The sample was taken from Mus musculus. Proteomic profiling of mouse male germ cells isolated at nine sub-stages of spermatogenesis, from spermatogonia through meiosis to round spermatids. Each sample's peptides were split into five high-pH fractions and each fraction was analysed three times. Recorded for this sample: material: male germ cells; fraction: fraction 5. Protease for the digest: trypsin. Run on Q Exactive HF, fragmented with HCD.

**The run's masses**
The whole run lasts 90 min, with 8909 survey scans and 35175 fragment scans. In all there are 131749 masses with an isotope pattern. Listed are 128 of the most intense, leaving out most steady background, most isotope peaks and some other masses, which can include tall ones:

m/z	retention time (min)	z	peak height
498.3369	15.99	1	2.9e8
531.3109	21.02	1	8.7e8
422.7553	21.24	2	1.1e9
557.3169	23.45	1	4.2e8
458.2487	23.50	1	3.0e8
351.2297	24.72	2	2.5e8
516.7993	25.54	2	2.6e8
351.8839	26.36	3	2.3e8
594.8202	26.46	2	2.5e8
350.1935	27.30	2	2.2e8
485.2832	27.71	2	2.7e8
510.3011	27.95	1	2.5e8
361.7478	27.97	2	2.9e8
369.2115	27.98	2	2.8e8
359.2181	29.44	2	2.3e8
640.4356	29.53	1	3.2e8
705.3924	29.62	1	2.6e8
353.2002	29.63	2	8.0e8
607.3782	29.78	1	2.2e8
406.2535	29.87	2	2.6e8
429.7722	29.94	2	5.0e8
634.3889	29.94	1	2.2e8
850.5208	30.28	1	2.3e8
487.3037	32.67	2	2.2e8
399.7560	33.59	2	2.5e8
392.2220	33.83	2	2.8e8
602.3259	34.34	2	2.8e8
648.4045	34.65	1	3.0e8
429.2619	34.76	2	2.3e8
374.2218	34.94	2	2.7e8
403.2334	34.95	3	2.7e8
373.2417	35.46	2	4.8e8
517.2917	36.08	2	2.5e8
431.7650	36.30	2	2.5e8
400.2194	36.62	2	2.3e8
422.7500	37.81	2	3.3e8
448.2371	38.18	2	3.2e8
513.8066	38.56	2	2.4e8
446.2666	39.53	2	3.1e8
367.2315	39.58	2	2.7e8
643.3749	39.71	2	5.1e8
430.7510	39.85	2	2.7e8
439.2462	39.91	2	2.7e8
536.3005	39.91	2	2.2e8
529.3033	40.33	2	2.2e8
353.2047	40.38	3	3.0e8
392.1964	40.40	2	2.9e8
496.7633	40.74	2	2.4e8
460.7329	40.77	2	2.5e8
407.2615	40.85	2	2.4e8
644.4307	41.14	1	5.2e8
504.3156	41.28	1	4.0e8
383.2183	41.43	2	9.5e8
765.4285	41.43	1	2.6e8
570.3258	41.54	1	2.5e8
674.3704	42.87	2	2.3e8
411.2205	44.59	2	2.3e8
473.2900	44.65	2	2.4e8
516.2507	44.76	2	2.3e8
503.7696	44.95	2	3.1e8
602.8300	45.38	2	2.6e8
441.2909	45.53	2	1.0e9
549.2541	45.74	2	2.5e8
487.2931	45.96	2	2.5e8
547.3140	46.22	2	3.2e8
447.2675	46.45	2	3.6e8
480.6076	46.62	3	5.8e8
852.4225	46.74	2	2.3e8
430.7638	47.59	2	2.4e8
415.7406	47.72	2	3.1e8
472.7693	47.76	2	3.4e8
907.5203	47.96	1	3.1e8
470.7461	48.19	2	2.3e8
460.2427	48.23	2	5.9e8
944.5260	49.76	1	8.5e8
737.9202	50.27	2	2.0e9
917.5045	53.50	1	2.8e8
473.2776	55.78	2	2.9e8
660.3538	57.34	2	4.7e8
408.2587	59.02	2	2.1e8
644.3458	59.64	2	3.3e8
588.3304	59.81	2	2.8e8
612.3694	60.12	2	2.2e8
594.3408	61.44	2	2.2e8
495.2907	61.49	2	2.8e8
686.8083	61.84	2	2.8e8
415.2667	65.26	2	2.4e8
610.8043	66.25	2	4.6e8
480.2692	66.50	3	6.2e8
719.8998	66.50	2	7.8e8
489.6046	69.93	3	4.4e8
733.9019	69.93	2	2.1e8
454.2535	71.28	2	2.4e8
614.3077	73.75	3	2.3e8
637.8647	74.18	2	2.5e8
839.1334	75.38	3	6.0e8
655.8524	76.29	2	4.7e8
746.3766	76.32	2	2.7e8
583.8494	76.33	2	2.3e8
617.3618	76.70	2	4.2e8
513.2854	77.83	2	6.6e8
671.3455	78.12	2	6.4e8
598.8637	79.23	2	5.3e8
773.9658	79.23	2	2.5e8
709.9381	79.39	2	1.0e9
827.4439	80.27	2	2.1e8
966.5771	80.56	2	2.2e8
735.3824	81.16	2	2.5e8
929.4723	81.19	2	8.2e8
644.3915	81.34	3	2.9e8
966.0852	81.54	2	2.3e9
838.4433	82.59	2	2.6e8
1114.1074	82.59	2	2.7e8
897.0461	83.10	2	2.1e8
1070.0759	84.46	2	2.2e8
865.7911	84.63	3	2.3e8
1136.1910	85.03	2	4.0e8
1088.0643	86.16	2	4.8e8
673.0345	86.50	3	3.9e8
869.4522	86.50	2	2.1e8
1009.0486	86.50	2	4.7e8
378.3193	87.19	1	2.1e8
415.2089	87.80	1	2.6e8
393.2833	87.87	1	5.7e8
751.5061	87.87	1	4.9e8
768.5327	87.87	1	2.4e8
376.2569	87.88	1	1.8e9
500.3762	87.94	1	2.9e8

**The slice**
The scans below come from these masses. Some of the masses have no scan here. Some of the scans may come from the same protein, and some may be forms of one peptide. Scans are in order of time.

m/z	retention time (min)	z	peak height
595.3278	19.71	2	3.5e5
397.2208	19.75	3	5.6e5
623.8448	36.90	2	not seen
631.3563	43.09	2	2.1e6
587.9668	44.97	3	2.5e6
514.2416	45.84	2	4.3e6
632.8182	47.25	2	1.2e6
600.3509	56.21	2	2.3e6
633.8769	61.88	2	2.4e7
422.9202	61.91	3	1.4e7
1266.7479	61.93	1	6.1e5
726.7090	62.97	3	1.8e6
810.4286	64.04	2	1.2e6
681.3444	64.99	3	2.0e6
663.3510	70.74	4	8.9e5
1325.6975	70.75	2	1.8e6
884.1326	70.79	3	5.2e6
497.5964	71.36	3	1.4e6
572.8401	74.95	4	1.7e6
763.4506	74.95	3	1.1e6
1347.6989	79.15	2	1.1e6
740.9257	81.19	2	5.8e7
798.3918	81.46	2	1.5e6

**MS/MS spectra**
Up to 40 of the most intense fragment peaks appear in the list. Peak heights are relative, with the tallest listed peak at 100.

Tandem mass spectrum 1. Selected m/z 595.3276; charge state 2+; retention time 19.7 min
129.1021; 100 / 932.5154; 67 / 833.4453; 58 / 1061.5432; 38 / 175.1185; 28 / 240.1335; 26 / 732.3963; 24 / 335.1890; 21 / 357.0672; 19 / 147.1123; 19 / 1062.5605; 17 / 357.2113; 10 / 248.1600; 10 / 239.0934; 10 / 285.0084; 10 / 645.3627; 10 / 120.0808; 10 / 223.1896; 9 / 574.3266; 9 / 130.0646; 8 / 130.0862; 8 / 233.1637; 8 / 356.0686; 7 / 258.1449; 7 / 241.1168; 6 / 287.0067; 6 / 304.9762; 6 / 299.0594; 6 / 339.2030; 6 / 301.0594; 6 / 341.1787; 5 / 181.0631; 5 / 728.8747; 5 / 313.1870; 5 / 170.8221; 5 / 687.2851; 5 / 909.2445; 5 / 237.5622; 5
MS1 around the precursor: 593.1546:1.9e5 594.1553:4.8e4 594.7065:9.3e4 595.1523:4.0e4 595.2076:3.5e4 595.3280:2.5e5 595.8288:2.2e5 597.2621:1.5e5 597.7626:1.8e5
Candidate: KEVTSATNALR, probability 99%
Peak identities: 175.1185 -> y1, 240.1335 -> b2-H2O, 241.1168 -> b2-NH3, 258.1449 -> b2, 339.2030 -> b3-H2O, 357.2113 -> b3, 574.3266 -> y5, 645.3627 -> y6, 732.3963 -> y7, 833.4453 -> y8, 932.5154 -> y9, 1061.5432 -> y10

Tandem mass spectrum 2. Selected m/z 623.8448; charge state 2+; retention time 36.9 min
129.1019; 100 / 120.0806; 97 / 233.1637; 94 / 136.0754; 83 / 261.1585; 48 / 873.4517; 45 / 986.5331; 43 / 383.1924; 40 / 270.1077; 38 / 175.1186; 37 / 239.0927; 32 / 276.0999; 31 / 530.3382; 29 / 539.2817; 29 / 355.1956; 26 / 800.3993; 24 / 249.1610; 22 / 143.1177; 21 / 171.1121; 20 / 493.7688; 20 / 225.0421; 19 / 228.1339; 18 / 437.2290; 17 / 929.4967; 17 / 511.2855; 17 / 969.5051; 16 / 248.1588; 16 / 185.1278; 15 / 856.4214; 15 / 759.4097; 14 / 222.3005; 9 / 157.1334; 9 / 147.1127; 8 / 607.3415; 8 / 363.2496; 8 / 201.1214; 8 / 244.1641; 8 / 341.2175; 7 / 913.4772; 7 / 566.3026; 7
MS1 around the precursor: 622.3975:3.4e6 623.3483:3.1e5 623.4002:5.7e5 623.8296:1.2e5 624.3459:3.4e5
Candidate: FLLNNDKNIR, probability 99%
Peak identities: 120.0806 -> Imm-F, 175.1186 -> y1, 228.1339 -> int. LN, 233.1637 -> a2, 261.1585 -> b2, 341.2175 -> int. LLN, 437.2290 -> y7²⁺, 493.7688 -> y8²⁺, 530.3382 -> y4, 759.4097 -> y6, 856.4214 -> y7-NH3, 873.4517 -> y7, 969.5051 -> y8-NH3, 986.5331 -> y8

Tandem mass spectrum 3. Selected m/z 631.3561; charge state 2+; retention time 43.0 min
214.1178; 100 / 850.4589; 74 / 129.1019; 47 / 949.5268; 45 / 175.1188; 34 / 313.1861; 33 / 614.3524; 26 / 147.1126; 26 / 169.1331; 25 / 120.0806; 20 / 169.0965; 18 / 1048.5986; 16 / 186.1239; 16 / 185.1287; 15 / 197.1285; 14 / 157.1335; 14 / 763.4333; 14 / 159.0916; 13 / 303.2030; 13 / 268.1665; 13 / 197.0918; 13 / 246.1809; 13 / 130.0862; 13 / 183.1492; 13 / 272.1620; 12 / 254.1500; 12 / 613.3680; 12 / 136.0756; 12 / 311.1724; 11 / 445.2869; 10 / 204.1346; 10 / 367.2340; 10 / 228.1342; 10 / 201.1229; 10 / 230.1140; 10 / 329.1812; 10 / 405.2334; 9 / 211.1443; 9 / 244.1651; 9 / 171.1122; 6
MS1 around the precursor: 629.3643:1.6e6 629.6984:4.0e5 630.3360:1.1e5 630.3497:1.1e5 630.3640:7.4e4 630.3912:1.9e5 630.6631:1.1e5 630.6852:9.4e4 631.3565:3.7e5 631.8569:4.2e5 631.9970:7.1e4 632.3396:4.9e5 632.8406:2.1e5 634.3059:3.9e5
Candidate: VNVVSSTSVTLR, probability 90%
Peak identities: 175.1188 -> y1, 186.1239 -> a2, 197.0918 -> b2-NH3, 201.1229 -> int. VT, 214.1178 -> b2, 313.1861 -> b3, 763.4333 -> y7, 850.4589 -> y8, 949.5268 -> y9, 1048.5986 -> y10

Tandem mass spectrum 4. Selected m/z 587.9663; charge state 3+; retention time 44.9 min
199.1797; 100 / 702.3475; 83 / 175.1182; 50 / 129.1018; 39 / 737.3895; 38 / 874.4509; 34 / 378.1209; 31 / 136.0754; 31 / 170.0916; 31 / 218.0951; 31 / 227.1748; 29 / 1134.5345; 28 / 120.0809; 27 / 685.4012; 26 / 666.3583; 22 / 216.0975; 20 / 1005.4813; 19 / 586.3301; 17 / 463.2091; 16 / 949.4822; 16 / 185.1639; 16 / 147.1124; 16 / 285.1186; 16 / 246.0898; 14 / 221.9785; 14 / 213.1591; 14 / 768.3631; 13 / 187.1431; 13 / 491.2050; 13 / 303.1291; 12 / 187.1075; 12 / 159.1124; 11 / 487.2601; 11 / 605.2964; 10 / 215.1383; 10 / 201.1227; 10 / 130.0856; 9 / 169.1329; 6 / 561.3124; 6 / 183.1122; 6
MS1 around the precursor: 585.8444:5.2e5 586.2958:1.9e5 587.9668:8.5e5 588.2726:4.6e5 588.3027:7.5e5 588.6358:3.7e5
Candidate: LITNSVEMHAYTVQR, probability 99%
Peak identities: 136.0754 -> Imm-Y, 175.1182 -> y1, 199.1797 -> a2, 227.1748 -> b2, 285.1186 -> int. TNS-H2O, 303.1291 -> int. TNS, 666.3583 -> y5, 737.3895 -> y6, 768.3631 -> y13²⁺, 874.4509 -> y7, 1005.4813 -> y8, 1134.5345 -> y9

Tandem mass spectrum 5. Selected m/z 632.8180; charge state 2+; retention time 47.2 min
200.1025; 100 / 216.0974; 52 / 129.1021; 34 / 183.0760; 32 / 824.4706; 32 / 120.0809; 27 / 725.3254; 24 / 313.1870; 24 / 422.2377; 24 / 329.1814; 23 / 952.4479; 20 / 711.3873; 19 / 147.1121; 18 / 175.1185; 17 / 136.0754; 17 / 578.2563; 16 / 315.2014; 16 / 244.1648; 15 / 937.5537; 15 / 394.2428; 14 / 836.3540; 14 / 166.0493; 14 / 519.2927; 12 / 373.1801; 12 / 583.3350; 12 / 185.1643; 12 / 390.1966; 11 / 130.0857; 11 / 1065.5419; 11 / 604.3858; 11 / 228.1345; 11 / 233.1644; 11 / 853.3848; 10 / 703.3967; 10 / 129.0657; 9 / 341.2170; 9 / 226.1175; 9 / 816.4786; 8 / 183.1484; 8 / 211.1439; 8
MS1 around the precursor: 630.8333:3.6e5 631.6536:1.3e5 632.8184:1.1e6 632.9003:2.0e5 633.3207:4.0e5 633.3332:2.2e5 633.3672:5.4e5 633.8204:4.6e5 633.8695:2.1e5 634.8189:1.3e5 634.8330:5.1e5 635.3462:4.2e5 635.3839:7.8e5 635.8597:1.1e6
Candidate: AQIVQFGMNEK, probability 99%
Peak identities: 120.0809 -> Imm-F, 129.1021 -> y1-H2O, 130.0857 -> y1-NH3, 147.1121 -> y1, 183.0760 -> b2-NH3, 200.1025 -> b2, 228.1345 -> int. VQ, 313.1870 -> b3, 341.2170 -> int. QIV, 390.1966 -> y3, 394.2428 -> b4-H2O, 578.2563 -> y5, 725.3254 -> y6, 836.3540 -> y7-NH3, 853.3848 -> y7, 952.4479 -> y8, 1065.5419 -> y9

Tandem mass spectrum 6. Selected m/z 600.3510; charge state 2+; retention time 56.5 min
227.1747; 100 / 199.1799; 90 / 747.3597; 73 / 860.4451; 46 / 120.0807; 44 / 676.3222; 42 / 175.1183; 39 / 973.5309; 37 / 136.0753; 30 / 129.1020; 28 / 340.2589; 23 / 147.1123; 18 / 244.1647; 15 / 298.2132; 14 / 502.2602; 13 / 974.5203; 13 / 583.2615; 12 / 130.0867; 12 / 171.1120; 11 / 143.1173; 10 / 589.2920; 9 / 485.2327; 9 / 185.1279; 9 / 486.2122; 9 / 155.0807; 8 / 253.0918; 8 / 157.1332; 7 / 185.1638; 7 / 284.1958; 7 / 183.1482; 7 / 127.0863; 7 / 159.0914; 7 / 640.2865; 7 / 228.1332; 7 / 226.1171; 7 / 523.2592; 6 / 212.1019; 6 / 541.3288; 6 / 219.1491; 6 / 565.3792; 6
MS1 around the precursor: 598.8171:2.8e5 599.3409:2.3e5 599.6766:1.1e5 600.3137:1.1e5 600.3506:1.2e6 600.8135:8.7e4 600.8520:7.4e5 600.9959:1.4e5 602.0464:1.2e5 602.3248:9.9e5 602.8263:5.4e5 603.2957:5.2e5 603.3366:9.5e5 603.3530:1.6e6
Candidate: LLLLASSPTER, probability 99%
Peak identities: 157.1332 -> int. LA-CO, 175.1183 -> y1, 185.1279 -> int. LA, 199.1799 -> a2, 227.1747 -> b2, 298.2132 -> int. LLA, 340.2589 -> b3, 485.2327 -> y4-NH3, 502.2602 -> y4, 589.2920 -> y5, 676.3222 -> y6, 747.3597 -> y7, 860.4451 -> y8, 973.5309 -> y9

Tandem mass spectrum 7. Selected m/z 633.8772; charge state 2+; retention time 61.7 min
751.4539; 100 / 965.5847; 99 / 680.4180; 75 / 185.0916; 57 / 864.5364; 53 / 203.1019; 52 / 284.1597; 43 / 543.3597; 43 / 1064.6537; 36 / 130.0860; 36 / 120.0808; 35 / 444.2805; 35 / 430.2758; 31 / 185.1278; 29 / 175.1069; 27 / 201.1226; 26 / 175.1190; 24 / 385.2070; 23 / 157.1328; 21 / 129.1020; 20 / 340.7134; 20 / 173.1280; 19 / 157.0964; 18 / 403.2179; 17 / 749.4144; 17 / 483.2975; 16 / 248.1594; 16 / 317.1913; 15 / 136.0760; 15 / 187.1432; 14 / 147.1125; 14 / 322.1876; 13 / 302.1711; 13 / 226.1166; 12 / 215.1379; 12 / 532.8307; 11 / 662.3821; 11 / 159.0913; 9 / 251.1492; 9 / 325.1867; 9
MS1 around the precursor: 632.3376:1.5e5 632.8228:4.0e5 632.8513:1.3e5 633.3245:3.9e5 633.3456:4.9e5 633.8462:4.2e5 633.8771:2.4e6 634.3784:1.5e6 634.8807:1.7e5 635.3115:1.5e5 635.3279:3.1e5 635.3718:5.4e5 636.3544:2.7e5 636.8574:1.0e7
Candidate: TTVTLAHLLAAR, probability 99%
Peak identities: 157.1328 -> int. LA-CO, 173.1280 -> int. TV-CO, 175.1069 -> a2, 175.1190 -> y1, 185.0916 -> b2-H2O, 185.1278 -> int. LA, 187.1432 -> int. TL-CO, 201.1226 -> int. TV, 203.1019 -> b2, 215.1379 -> int. TL, 251.1492 -> int. HL, 284.1597 -> b3-H2O, 302.1711 -> b3, 317.1913 -> y3, 322.1876 -> int. LAH, 340.7134 -> y6²⁺, 385.2070 -> b4-H2O, 403.2179 -> b4, 430.2758 -> y4, 483.2975 -> y9²⁺, 532.8307 -> y10²⁺, 543.3597 -> y5, 680.4180 -> y6, 751.4539 -> y7, 864.5364 -> y8, 965.5847 -> y9, 1064.6537 -> y10

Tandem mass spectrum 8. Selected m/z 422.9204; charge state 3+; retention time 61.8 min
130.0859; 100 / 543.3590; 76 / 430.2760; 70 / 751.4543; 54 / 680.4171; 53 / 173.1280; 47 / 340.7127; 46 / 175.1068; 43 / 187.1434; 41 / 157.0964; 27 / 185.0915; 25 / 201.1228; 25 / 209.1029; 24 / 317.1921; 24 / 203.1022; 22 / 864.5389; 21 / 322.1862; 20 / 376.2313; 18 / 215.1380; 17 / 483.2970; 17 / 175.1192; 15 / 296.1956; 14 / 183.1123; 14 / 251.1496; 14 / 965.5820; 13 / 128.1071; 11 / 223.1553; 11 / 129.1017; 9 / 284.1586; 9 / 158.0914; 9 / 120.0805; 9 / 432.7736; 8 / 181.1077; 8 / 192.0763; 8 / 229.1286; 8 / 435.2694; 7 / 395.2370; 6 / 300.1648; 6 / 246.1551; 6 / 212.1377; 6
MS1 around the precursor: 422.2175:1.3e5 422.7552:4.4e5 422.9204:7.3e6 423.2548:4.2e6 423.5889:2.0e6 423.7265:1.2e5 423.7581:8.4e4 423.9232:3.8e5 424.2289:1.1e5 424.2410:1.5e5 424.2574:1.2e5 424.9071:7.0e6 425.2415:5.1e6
Same neutral mass as scan 7, at another charge and at about the same time. Shared peaks include scan 7's y4, y5, y6, y6²⁺, y7, y8, y9 and y9²⁺.
Candidate: TTVTLAHLLAAR, probability 99%
Peak identities: 158.0914 -> y1-NH3, 173.1280 -> int. TV-CO, 175.1068 -> a2, 175.1192 -> y1, 181.1077 -> int. AH-CO, 183.1123 -> int. TV-H2O, 185.0915 -> b2-H2O, 187.1434 -> int. TL-CO, 201.1228 -> int. TV, 203.1022 -> b2, 209.1029 -> int. AH, 215.1380 -> int. TL, 223.1553 -> int. HL-CO, 229.1286 -> y2-NH3, 246.1551 -> y2, 251.1496 -> int. HL, 284.1586 -> b3-H2O, 300.1648 -> y3-NH3, 317.1921 -> y3, 322.1862 -> int. LAH, 340.7127 -> y6²⁺, 376.2313 -> y7²⁺, 430.2760 -> y4, 432.7736 -> y8²⁺, 435.2694 -> int. LAHL, 483.2970 -> y9²⁺, 543.3590 -> y5, 680.4171 -> y6, 751.4543 -> y7, 864.5389 -> y8, 965.5820 -> y9

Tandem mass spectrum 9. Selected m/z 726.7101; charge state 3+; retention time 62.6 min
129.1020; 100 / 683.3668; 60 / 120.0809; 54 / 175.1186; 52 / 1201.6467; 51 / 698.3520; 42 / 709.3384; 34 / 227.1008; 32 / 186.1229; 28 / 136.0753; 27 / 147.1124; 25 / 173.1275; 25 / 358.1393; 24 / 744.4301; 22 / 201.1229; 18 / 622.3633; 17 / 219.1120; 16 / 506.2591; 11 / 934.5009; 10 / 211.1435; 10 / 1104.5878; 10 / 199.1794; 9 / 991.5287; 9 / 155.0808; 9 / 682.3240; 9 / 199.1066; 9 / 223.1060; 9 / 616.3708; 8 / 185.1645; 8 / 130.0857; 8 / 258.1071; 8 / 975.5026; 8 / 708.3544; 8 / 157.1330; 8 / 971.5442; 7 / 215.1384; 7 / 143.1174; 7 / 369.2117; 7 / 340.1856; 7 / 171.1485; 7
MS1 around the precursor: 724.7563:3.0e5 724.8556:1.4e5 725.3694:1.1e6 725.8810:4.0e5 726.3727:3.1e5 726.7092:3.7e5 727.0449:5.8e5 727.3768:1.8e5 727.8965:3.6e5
Candidate: MPELSSFGKPSSSVQGTGLIR, probability 90%
Peak identities: 120.0809 -> Imm-F, 175.1186 -> y1, 340.1856 -> int. PEL, 358.1393 -> b3, 616.3708 -> y6, 709.3384 -> b14-NH3²⁺, 744.4301 -> y7, 975.5026 -> y19²⁺, 1104.5878 -> y11, 1201.6467 -> y12

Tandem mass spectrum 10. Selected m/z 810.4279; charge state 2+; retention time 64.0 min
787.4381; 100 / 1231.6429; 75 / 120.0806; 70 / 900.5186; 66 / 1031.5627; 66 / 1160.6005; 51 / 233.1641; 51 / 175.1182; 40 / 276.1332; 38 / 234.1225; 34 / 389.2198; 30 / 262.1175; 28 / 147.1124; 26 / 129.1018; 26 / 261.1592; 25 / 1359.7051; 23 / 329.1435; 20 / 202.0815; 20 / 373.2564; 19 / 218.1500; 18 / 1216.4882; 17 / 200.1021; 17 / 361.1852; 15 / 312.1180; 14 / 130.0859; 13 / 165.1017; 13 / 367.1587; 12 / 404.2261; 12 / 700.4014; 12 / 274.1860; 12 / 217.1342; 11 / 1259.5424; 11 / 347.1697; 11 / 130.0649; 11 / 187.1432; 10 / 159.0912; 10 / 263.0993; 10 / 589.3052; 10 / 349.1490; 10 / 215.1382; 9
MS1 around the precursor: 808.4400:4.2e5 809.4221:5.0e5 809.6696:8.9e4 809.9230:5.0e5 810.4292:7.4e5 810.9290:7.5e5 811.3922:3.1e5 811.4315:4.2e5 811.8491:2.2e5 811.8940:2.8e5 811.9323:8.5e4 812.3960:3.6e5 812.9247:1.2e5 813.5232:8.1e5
Candidate: IFQAEMISNNVVVR, probability 99%
Peak identities: 120.0806 -> Imm-F, 175.1182 -> y1, 200.1021 -> int. QA, 202.0815 -> int. SN, 233.1641 -> a2, 261.1592 -> b2, 274.1860 -> y2, 276.1332 -> int. FQ, 329.1435 -> int. QAE, 347.1697 -> int. FQA, 373.2564 -> y3, 389.2198 -> b3, 589.3052 -> b5, 700.4014 -> y6, 787.4381 -> y7, 900.5186 -> y8, 1031.5627 -> y9, 1160.6005 -> y10, 1231.6429 -> y11, 1359.7051 -> y12

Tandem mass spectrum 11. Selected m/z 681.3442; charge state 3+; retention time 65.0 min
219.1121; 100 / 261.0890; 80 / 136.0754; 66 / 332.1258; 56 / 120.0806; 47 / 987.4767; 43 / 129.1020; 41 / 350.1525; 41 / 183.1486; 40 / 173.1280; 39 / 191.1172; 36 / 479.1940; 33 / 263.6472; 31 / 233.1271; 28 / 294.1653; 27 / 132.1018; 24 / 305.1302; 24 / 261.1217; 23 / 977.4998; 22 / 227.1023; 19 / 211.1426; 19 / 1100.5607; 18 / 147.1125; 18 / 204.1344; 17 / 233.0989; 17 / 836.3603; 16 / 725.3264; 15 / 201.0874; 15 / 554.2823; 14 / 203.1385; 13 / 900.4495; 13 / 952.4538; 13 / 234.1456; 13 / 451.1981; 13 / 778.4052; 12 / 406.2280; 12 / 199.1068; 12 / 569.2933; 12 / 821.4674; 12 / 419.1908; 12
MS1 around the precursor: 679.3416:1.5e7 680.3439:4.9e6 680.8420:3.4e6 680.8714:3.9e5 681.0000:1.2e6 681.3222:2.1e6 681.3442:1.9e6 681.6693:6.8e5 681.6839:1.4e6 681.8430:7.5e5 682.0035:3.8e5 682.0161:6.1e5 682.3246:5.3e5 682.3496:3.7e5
Against scan 5, this peptide measures about 777.39 Da heavier. Shared peaks include that scan's y1, y6 and y8. Shifted by that mass: that scan's b2 to 977.4998 (b9 here).
Candidate: KVTQSAYAQIVQFGMNEK, probability 90%
Peak identities: 120.0806 -> Imm-F, 129.1020 -> y1-H2O, 136.0754 -> Imm-Y, 147.1125 -> y1, 211.1426 -> b2-NH3, 261.1217 -> y4²⁺, 725.3264 -> y6, 778.4052 -> b7, 836.3603 -> y7-NH3, 952.4538 -> y8, 977.4998 -> b9

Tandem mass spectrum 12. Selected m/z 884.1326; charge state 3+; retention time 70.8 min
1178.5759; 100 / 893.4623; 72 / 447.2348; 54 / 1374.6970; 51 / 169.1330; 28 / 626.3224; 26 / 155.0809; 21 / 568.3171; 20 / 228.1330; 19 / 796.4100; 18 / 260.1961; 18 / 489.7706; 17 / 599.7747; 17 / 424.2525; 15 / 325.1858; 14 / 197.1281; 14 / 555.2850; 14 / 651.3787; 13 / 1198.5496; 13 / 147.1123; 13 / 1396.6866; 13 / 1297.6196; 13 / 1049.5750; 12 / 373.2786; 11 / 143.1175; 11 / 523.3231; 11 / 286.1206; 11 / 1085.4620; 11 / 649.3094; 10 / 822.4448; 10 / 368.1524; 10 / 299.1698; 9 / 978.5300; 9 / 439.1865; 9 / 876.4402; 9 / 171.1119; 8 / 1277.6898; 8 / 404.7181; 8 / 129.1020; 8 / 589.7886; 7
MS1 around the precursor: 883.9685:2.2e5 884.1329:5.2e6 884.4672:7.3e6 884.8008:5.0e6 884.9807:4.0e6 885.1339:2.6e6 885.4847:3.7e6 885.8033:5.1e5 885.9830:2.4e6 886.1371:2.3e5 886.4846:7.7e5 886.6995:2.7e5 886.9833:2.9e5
Candidate: AVQGGAAAPVVGAVQPVPGMPPMPQAPR, probability 90%
Peak identities: 143.1175 -> a2, 155.0809 -> int. PG, 169.1330 -> int. PV-CO, 171.1119 -> b2, 197.1281 -> int. PV, 228.1330 -> int. VQ, 286.1206 -> int. PGM, 299.1698 -> b3, 325.1858 -> int. VQP, 424.2525 -> int. VQPV, 447.2348 -> y8²⁺, 523.3231 -> int. PVVGAV, 555.2850 -> b7, 568.3171 -> y5, 589.7886 -> y11²⁺, 626.3224 -> b8, 796.4100 -> y7, 822.4448 -> b10, 876.4402 -> y8-NH3, 893.4623 -> y8, 978.5300 -> b12, 1049.5750 -> b13, 1178.5759 -> y11, 1374.6970 -> y13

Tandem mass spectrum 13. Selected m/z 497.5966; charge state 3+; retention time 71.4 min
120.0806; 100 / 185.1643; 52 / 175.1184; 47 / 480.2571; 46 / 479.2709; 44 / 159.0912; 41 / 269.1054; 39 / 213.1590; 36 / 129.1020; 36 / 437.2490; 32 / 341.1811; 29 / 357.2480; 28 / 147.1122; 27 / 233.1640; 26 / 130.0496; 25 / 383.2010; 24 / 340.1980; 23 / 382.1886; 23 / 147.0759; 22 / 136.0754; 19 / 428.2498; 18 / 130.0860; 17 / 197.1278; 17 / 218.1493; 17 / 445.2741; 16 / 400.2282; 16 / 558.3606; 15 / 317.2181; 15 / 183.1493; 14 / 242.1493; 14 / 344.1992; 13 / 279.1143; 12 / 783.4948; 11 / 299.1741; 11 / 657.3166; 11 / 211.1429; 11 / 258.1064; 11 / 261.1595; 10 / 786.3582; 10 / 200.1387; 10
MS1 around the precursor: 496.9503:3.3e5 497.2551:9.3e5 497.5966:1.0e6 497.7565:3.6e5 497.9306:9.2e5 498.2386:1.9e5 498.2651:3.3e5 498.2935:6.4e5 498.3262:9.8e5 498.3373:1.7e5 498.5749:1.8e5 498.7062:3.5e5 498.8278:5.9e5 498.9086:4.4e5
Candidate: MHIFGAEFIQVAK, probability 99%
Peak identities: 120.0806 -> Imm-F, 129.1020 -> y1-H2O, 130.0860 -> y1-NH3, 147.1122 -> y1, 200.1387 -> y2-H2O, 218.1493 -> y2, 258.1064 -> int. GAE, 269.1054 -> b2, 317.2181 -> y3, 382.1886 -> b3, 428.2498 -> y4-NH3, 445.2741 -> y4, 558.3606 -> y5, 657.3166 -> b6, 786.3582 -> b7

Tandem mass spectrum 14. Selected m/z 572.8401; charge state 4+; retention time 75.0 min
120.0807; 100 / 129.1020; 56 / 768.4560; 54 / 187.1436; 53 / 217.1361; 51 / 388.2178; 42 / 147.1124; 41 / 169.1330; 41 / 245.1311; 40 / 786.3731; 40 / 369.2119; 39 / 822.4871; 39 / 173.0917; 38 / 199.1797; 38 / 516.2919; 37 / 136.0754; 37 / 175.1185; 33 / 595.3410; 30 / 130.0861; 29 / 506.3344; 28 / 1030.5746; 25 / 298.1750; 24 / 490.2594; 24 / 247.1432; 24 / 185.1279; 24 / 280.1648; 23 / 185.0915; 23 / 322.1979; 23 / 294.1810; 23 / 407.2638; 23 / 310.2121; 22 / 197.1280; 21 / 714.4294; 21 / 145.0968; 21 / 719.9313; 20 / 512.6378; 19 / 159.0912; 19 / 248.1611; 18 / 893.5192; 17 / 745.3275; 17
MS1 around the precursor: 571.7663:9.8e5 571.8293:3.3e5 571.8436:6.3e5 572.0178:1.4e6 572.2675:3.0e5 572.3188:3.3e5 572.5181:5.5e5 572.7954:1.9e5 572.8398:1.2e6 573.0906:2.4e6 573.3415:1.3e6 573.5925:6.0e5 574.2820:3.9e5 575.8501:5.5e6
Candidate: TALPSIAVPPVLVHAPQIHVTK, probability 90%
Peak identities: 129.1020 -> y1-H2O, 130.0861 -> y1-NH3, 145.0968 -> a2, 147.1124 -> y1, 173.0917 -> b2, 248.1611 -> y2, 280.1648 -> int. LPS-H2O, 294.1810 -> int. VPP, 298.1750 -> int. LPS, 310.2121 -> int. PVL, 369.2119 -> int. ALPS, 407.2638 -> int. PPVL, 506.3344 -> int. PPVLV, 512.6378 -> y14³⁺, 719.9313 -> y13²⁺, 768.4560 -> y14²⁺, 822.4871 -> y7, 893.5192 -> y8, 1030.5746 -> y9

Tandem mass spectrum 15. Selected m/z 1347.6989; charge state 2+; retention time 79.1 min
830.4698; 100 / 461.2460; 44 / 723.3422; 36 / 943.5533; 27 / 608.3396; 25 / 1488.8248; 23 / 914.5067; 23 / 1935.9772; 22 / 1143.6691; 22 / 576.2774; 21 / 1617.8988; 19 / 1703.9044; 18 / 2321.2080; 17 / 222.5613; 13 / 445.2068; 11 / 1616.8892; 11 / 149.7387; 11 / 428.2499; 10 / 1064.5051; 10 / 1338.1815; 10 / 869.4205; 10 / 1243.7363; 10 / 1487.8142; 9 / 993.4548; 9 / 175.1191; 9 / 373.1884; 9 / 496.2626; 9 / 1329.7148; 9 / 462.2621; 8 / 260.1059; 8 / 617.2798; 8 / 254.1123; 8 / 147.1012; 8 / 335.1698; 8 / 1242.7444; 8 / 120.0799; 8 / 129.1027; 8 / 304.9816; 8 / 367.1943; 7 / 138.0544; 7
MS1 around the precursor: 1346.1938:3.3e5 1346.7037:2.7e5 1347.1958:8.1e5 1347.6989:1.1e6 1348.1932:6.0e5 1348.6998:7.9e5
Candidate: QMLPSSITMSQ(deam)GGMVTVIPATVVTSR at M+2, probability 50%; or QMLPSSITMSQGGMVTVIPATVVTSR at M+3, probability 40%
Peak identities (top candidate): 175.1191 -> y1, 260.1059 -> b2, 373.1884 -> b3, 462.2621 -> y4, 830.4698 -> y8, 943.5533 -> y9, 1143.6691 -> y11, 1242.7444 -> y12, 1338.1815 -> p-NH3²⁺, 1487.8142 -> y15, 1488.8248 -> y15+i, 1616.8892 -> y16, 1617.8988 -> y16+i, 1703.9044 -> y17, 1935.9772 -> y19

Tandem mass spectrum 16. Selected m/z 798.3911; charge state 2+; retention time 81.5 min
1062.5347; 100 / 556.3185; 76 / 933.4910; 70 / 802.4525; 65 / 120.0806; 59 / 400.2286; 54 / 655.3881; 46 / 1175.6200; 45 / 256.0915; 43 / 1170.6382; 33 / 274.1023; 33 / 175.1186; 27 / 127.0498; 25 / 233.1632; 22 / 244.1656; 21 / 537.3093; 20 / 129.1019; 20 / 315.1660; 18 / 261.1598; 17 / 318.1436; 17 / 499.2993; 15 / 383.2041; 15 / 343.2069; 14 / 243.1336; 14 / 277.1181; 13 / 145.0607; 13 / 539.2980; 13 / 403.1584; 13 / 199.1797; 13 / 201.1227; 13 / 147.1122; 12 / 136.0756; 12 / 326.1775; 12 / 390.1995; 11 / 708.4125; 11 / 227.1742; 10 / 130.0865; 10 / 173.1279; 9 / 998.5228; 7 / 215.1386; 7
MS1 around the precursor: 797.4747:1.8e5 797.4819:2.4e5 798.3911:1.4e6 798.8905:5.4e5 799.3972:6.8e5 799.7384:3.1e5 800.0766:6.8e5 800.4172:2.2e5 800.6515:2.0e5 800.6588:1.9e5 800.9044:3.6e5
Candidate: GSEFLEMFVGVGPAR, probability 99%
Peak identities: 120.0806 -> Imm-F, 127.0498 -> b2-H2O, 145.0607 -> b2, 175.1186 -> y1, 215.1386 -> int. LE-CO, 233.1632 -> int. FL-CO, 243.1336 -> int. LE, 256.0915 -> b3-H2O, 261.1598 -> int. FL, 274.1023 -> b3, 277.1181 -> int. EF, 326.1775 -> y3-NH3, 343.2069 -> y3, 383.2041 -> y4-NH3, 390.1995 -> int. EFL, 400.2286 -> y4, 403.1584 -> b4-H2O, 499.2993 -> y5, 539.2980 -> y6-NH3, 556.3185 -> y6, 655.3881 -> y7, 802.4525 -> y8, 933.4910 -> y9, 1062.5347 -> y10, 1175.6200 -> y11

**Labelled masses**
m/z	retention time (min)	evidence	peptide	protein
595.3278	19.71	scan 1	KEVTSATNALR	Snrpa
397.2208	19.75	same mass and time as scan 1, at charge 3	KEVTSATNALR	Snrpa
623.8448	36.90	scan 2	FLLNNDKNIR	Ap1g1 (or a close relative)
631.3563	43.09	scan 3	VNVVSSTSVTLR	Tasor2
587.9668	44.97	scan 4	LITNSVEMHAYTVQR	Ap1g1
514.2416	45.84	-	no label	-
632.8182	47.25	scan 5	AQIVQFGMNEK	Afg3l2
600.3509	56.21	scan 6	LLLLASSPTER	Arhgap29
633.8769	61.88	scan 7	TTVTLAHLLAAR	Fam98b
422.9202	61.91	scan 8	TTVTLAHLLAAR	Fam98b
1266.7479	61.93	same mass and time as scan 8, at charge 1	TTVTLAHLLAAR	Fam98b
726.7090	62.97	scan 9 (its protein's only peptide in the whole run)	MPELSSFGKPSSSVQGTGLIR	Arhgap12 (rests on one peptide)
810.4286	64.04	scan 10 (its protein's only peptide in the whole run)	IFQAEMISNNVVVR	Tsen2 (rests on one peptide)
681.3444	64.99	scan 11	KVTQSAYAQIVQFGMNEK	Afg3l2
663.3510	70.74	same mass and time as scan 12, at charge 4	AVQGGAAAPVVGAVQPVPGMPPMPQAPR	Snrpa
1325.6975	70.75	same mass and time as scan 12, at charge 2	AVQGGAAAPVVGAVQPVPGMPPMPQAPR	Snrpa
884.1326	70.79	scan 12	AVQGGAAAPVVGAVQPVPGMPPMPQAPR	Snrpa
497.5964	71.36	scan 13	MHIFGAEFIQVAK	Arhgap29
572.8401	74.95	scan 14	TALPSIAVPPVLVHAPQIHVTK	Arhgap29
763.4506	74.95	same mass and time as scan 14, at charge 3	TALPSIAVPPVLVHAPQIHVTK	Arhgap29
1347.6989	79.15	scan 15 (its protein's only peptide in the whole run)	QMLPSSITMSQ(deam)GGMVTVIPATVVTSR at M+2 (uncertain)	Tox4 (rests on one peptide)
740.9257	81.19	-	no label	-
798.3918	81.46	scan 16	GSEFLEMFVGVGPAR	Afg3l2 (or a close relative)

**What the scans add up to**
- Scans 1 and 12: 2 peptides of U1 small nuclear ribonucleoprotein A (Snrpa, Q62189). These scans cover residues 66-76 and 130-157 of its 287 residues.
- Scans 2 and 4: 2 peptides of AP-1 complex subunit gamma-1 (Ap1g1, P22892). These scans cover residues 316-325 and 444-458 of its 822 residues. 1 of the peptides could also come from a close relative.
- Scans 5, 11 and 16: 3 peptides of Mitochondrial inner membrane m-AAA protease component AFG3L2 (Afg3l2, Q8JZQ2). These scans cover residues 373-387 and 651-668 of its 802 residues. 1 of the peptides could also come from a close relative.
- Scans 6, 13 and 14: 3 peptides of Rho GTPase-activating protein 29 (Arhgap29, Q8CGF1). These scans cover residues 668-680, 1034-1044 and 1188-1209 of its 1266 residues.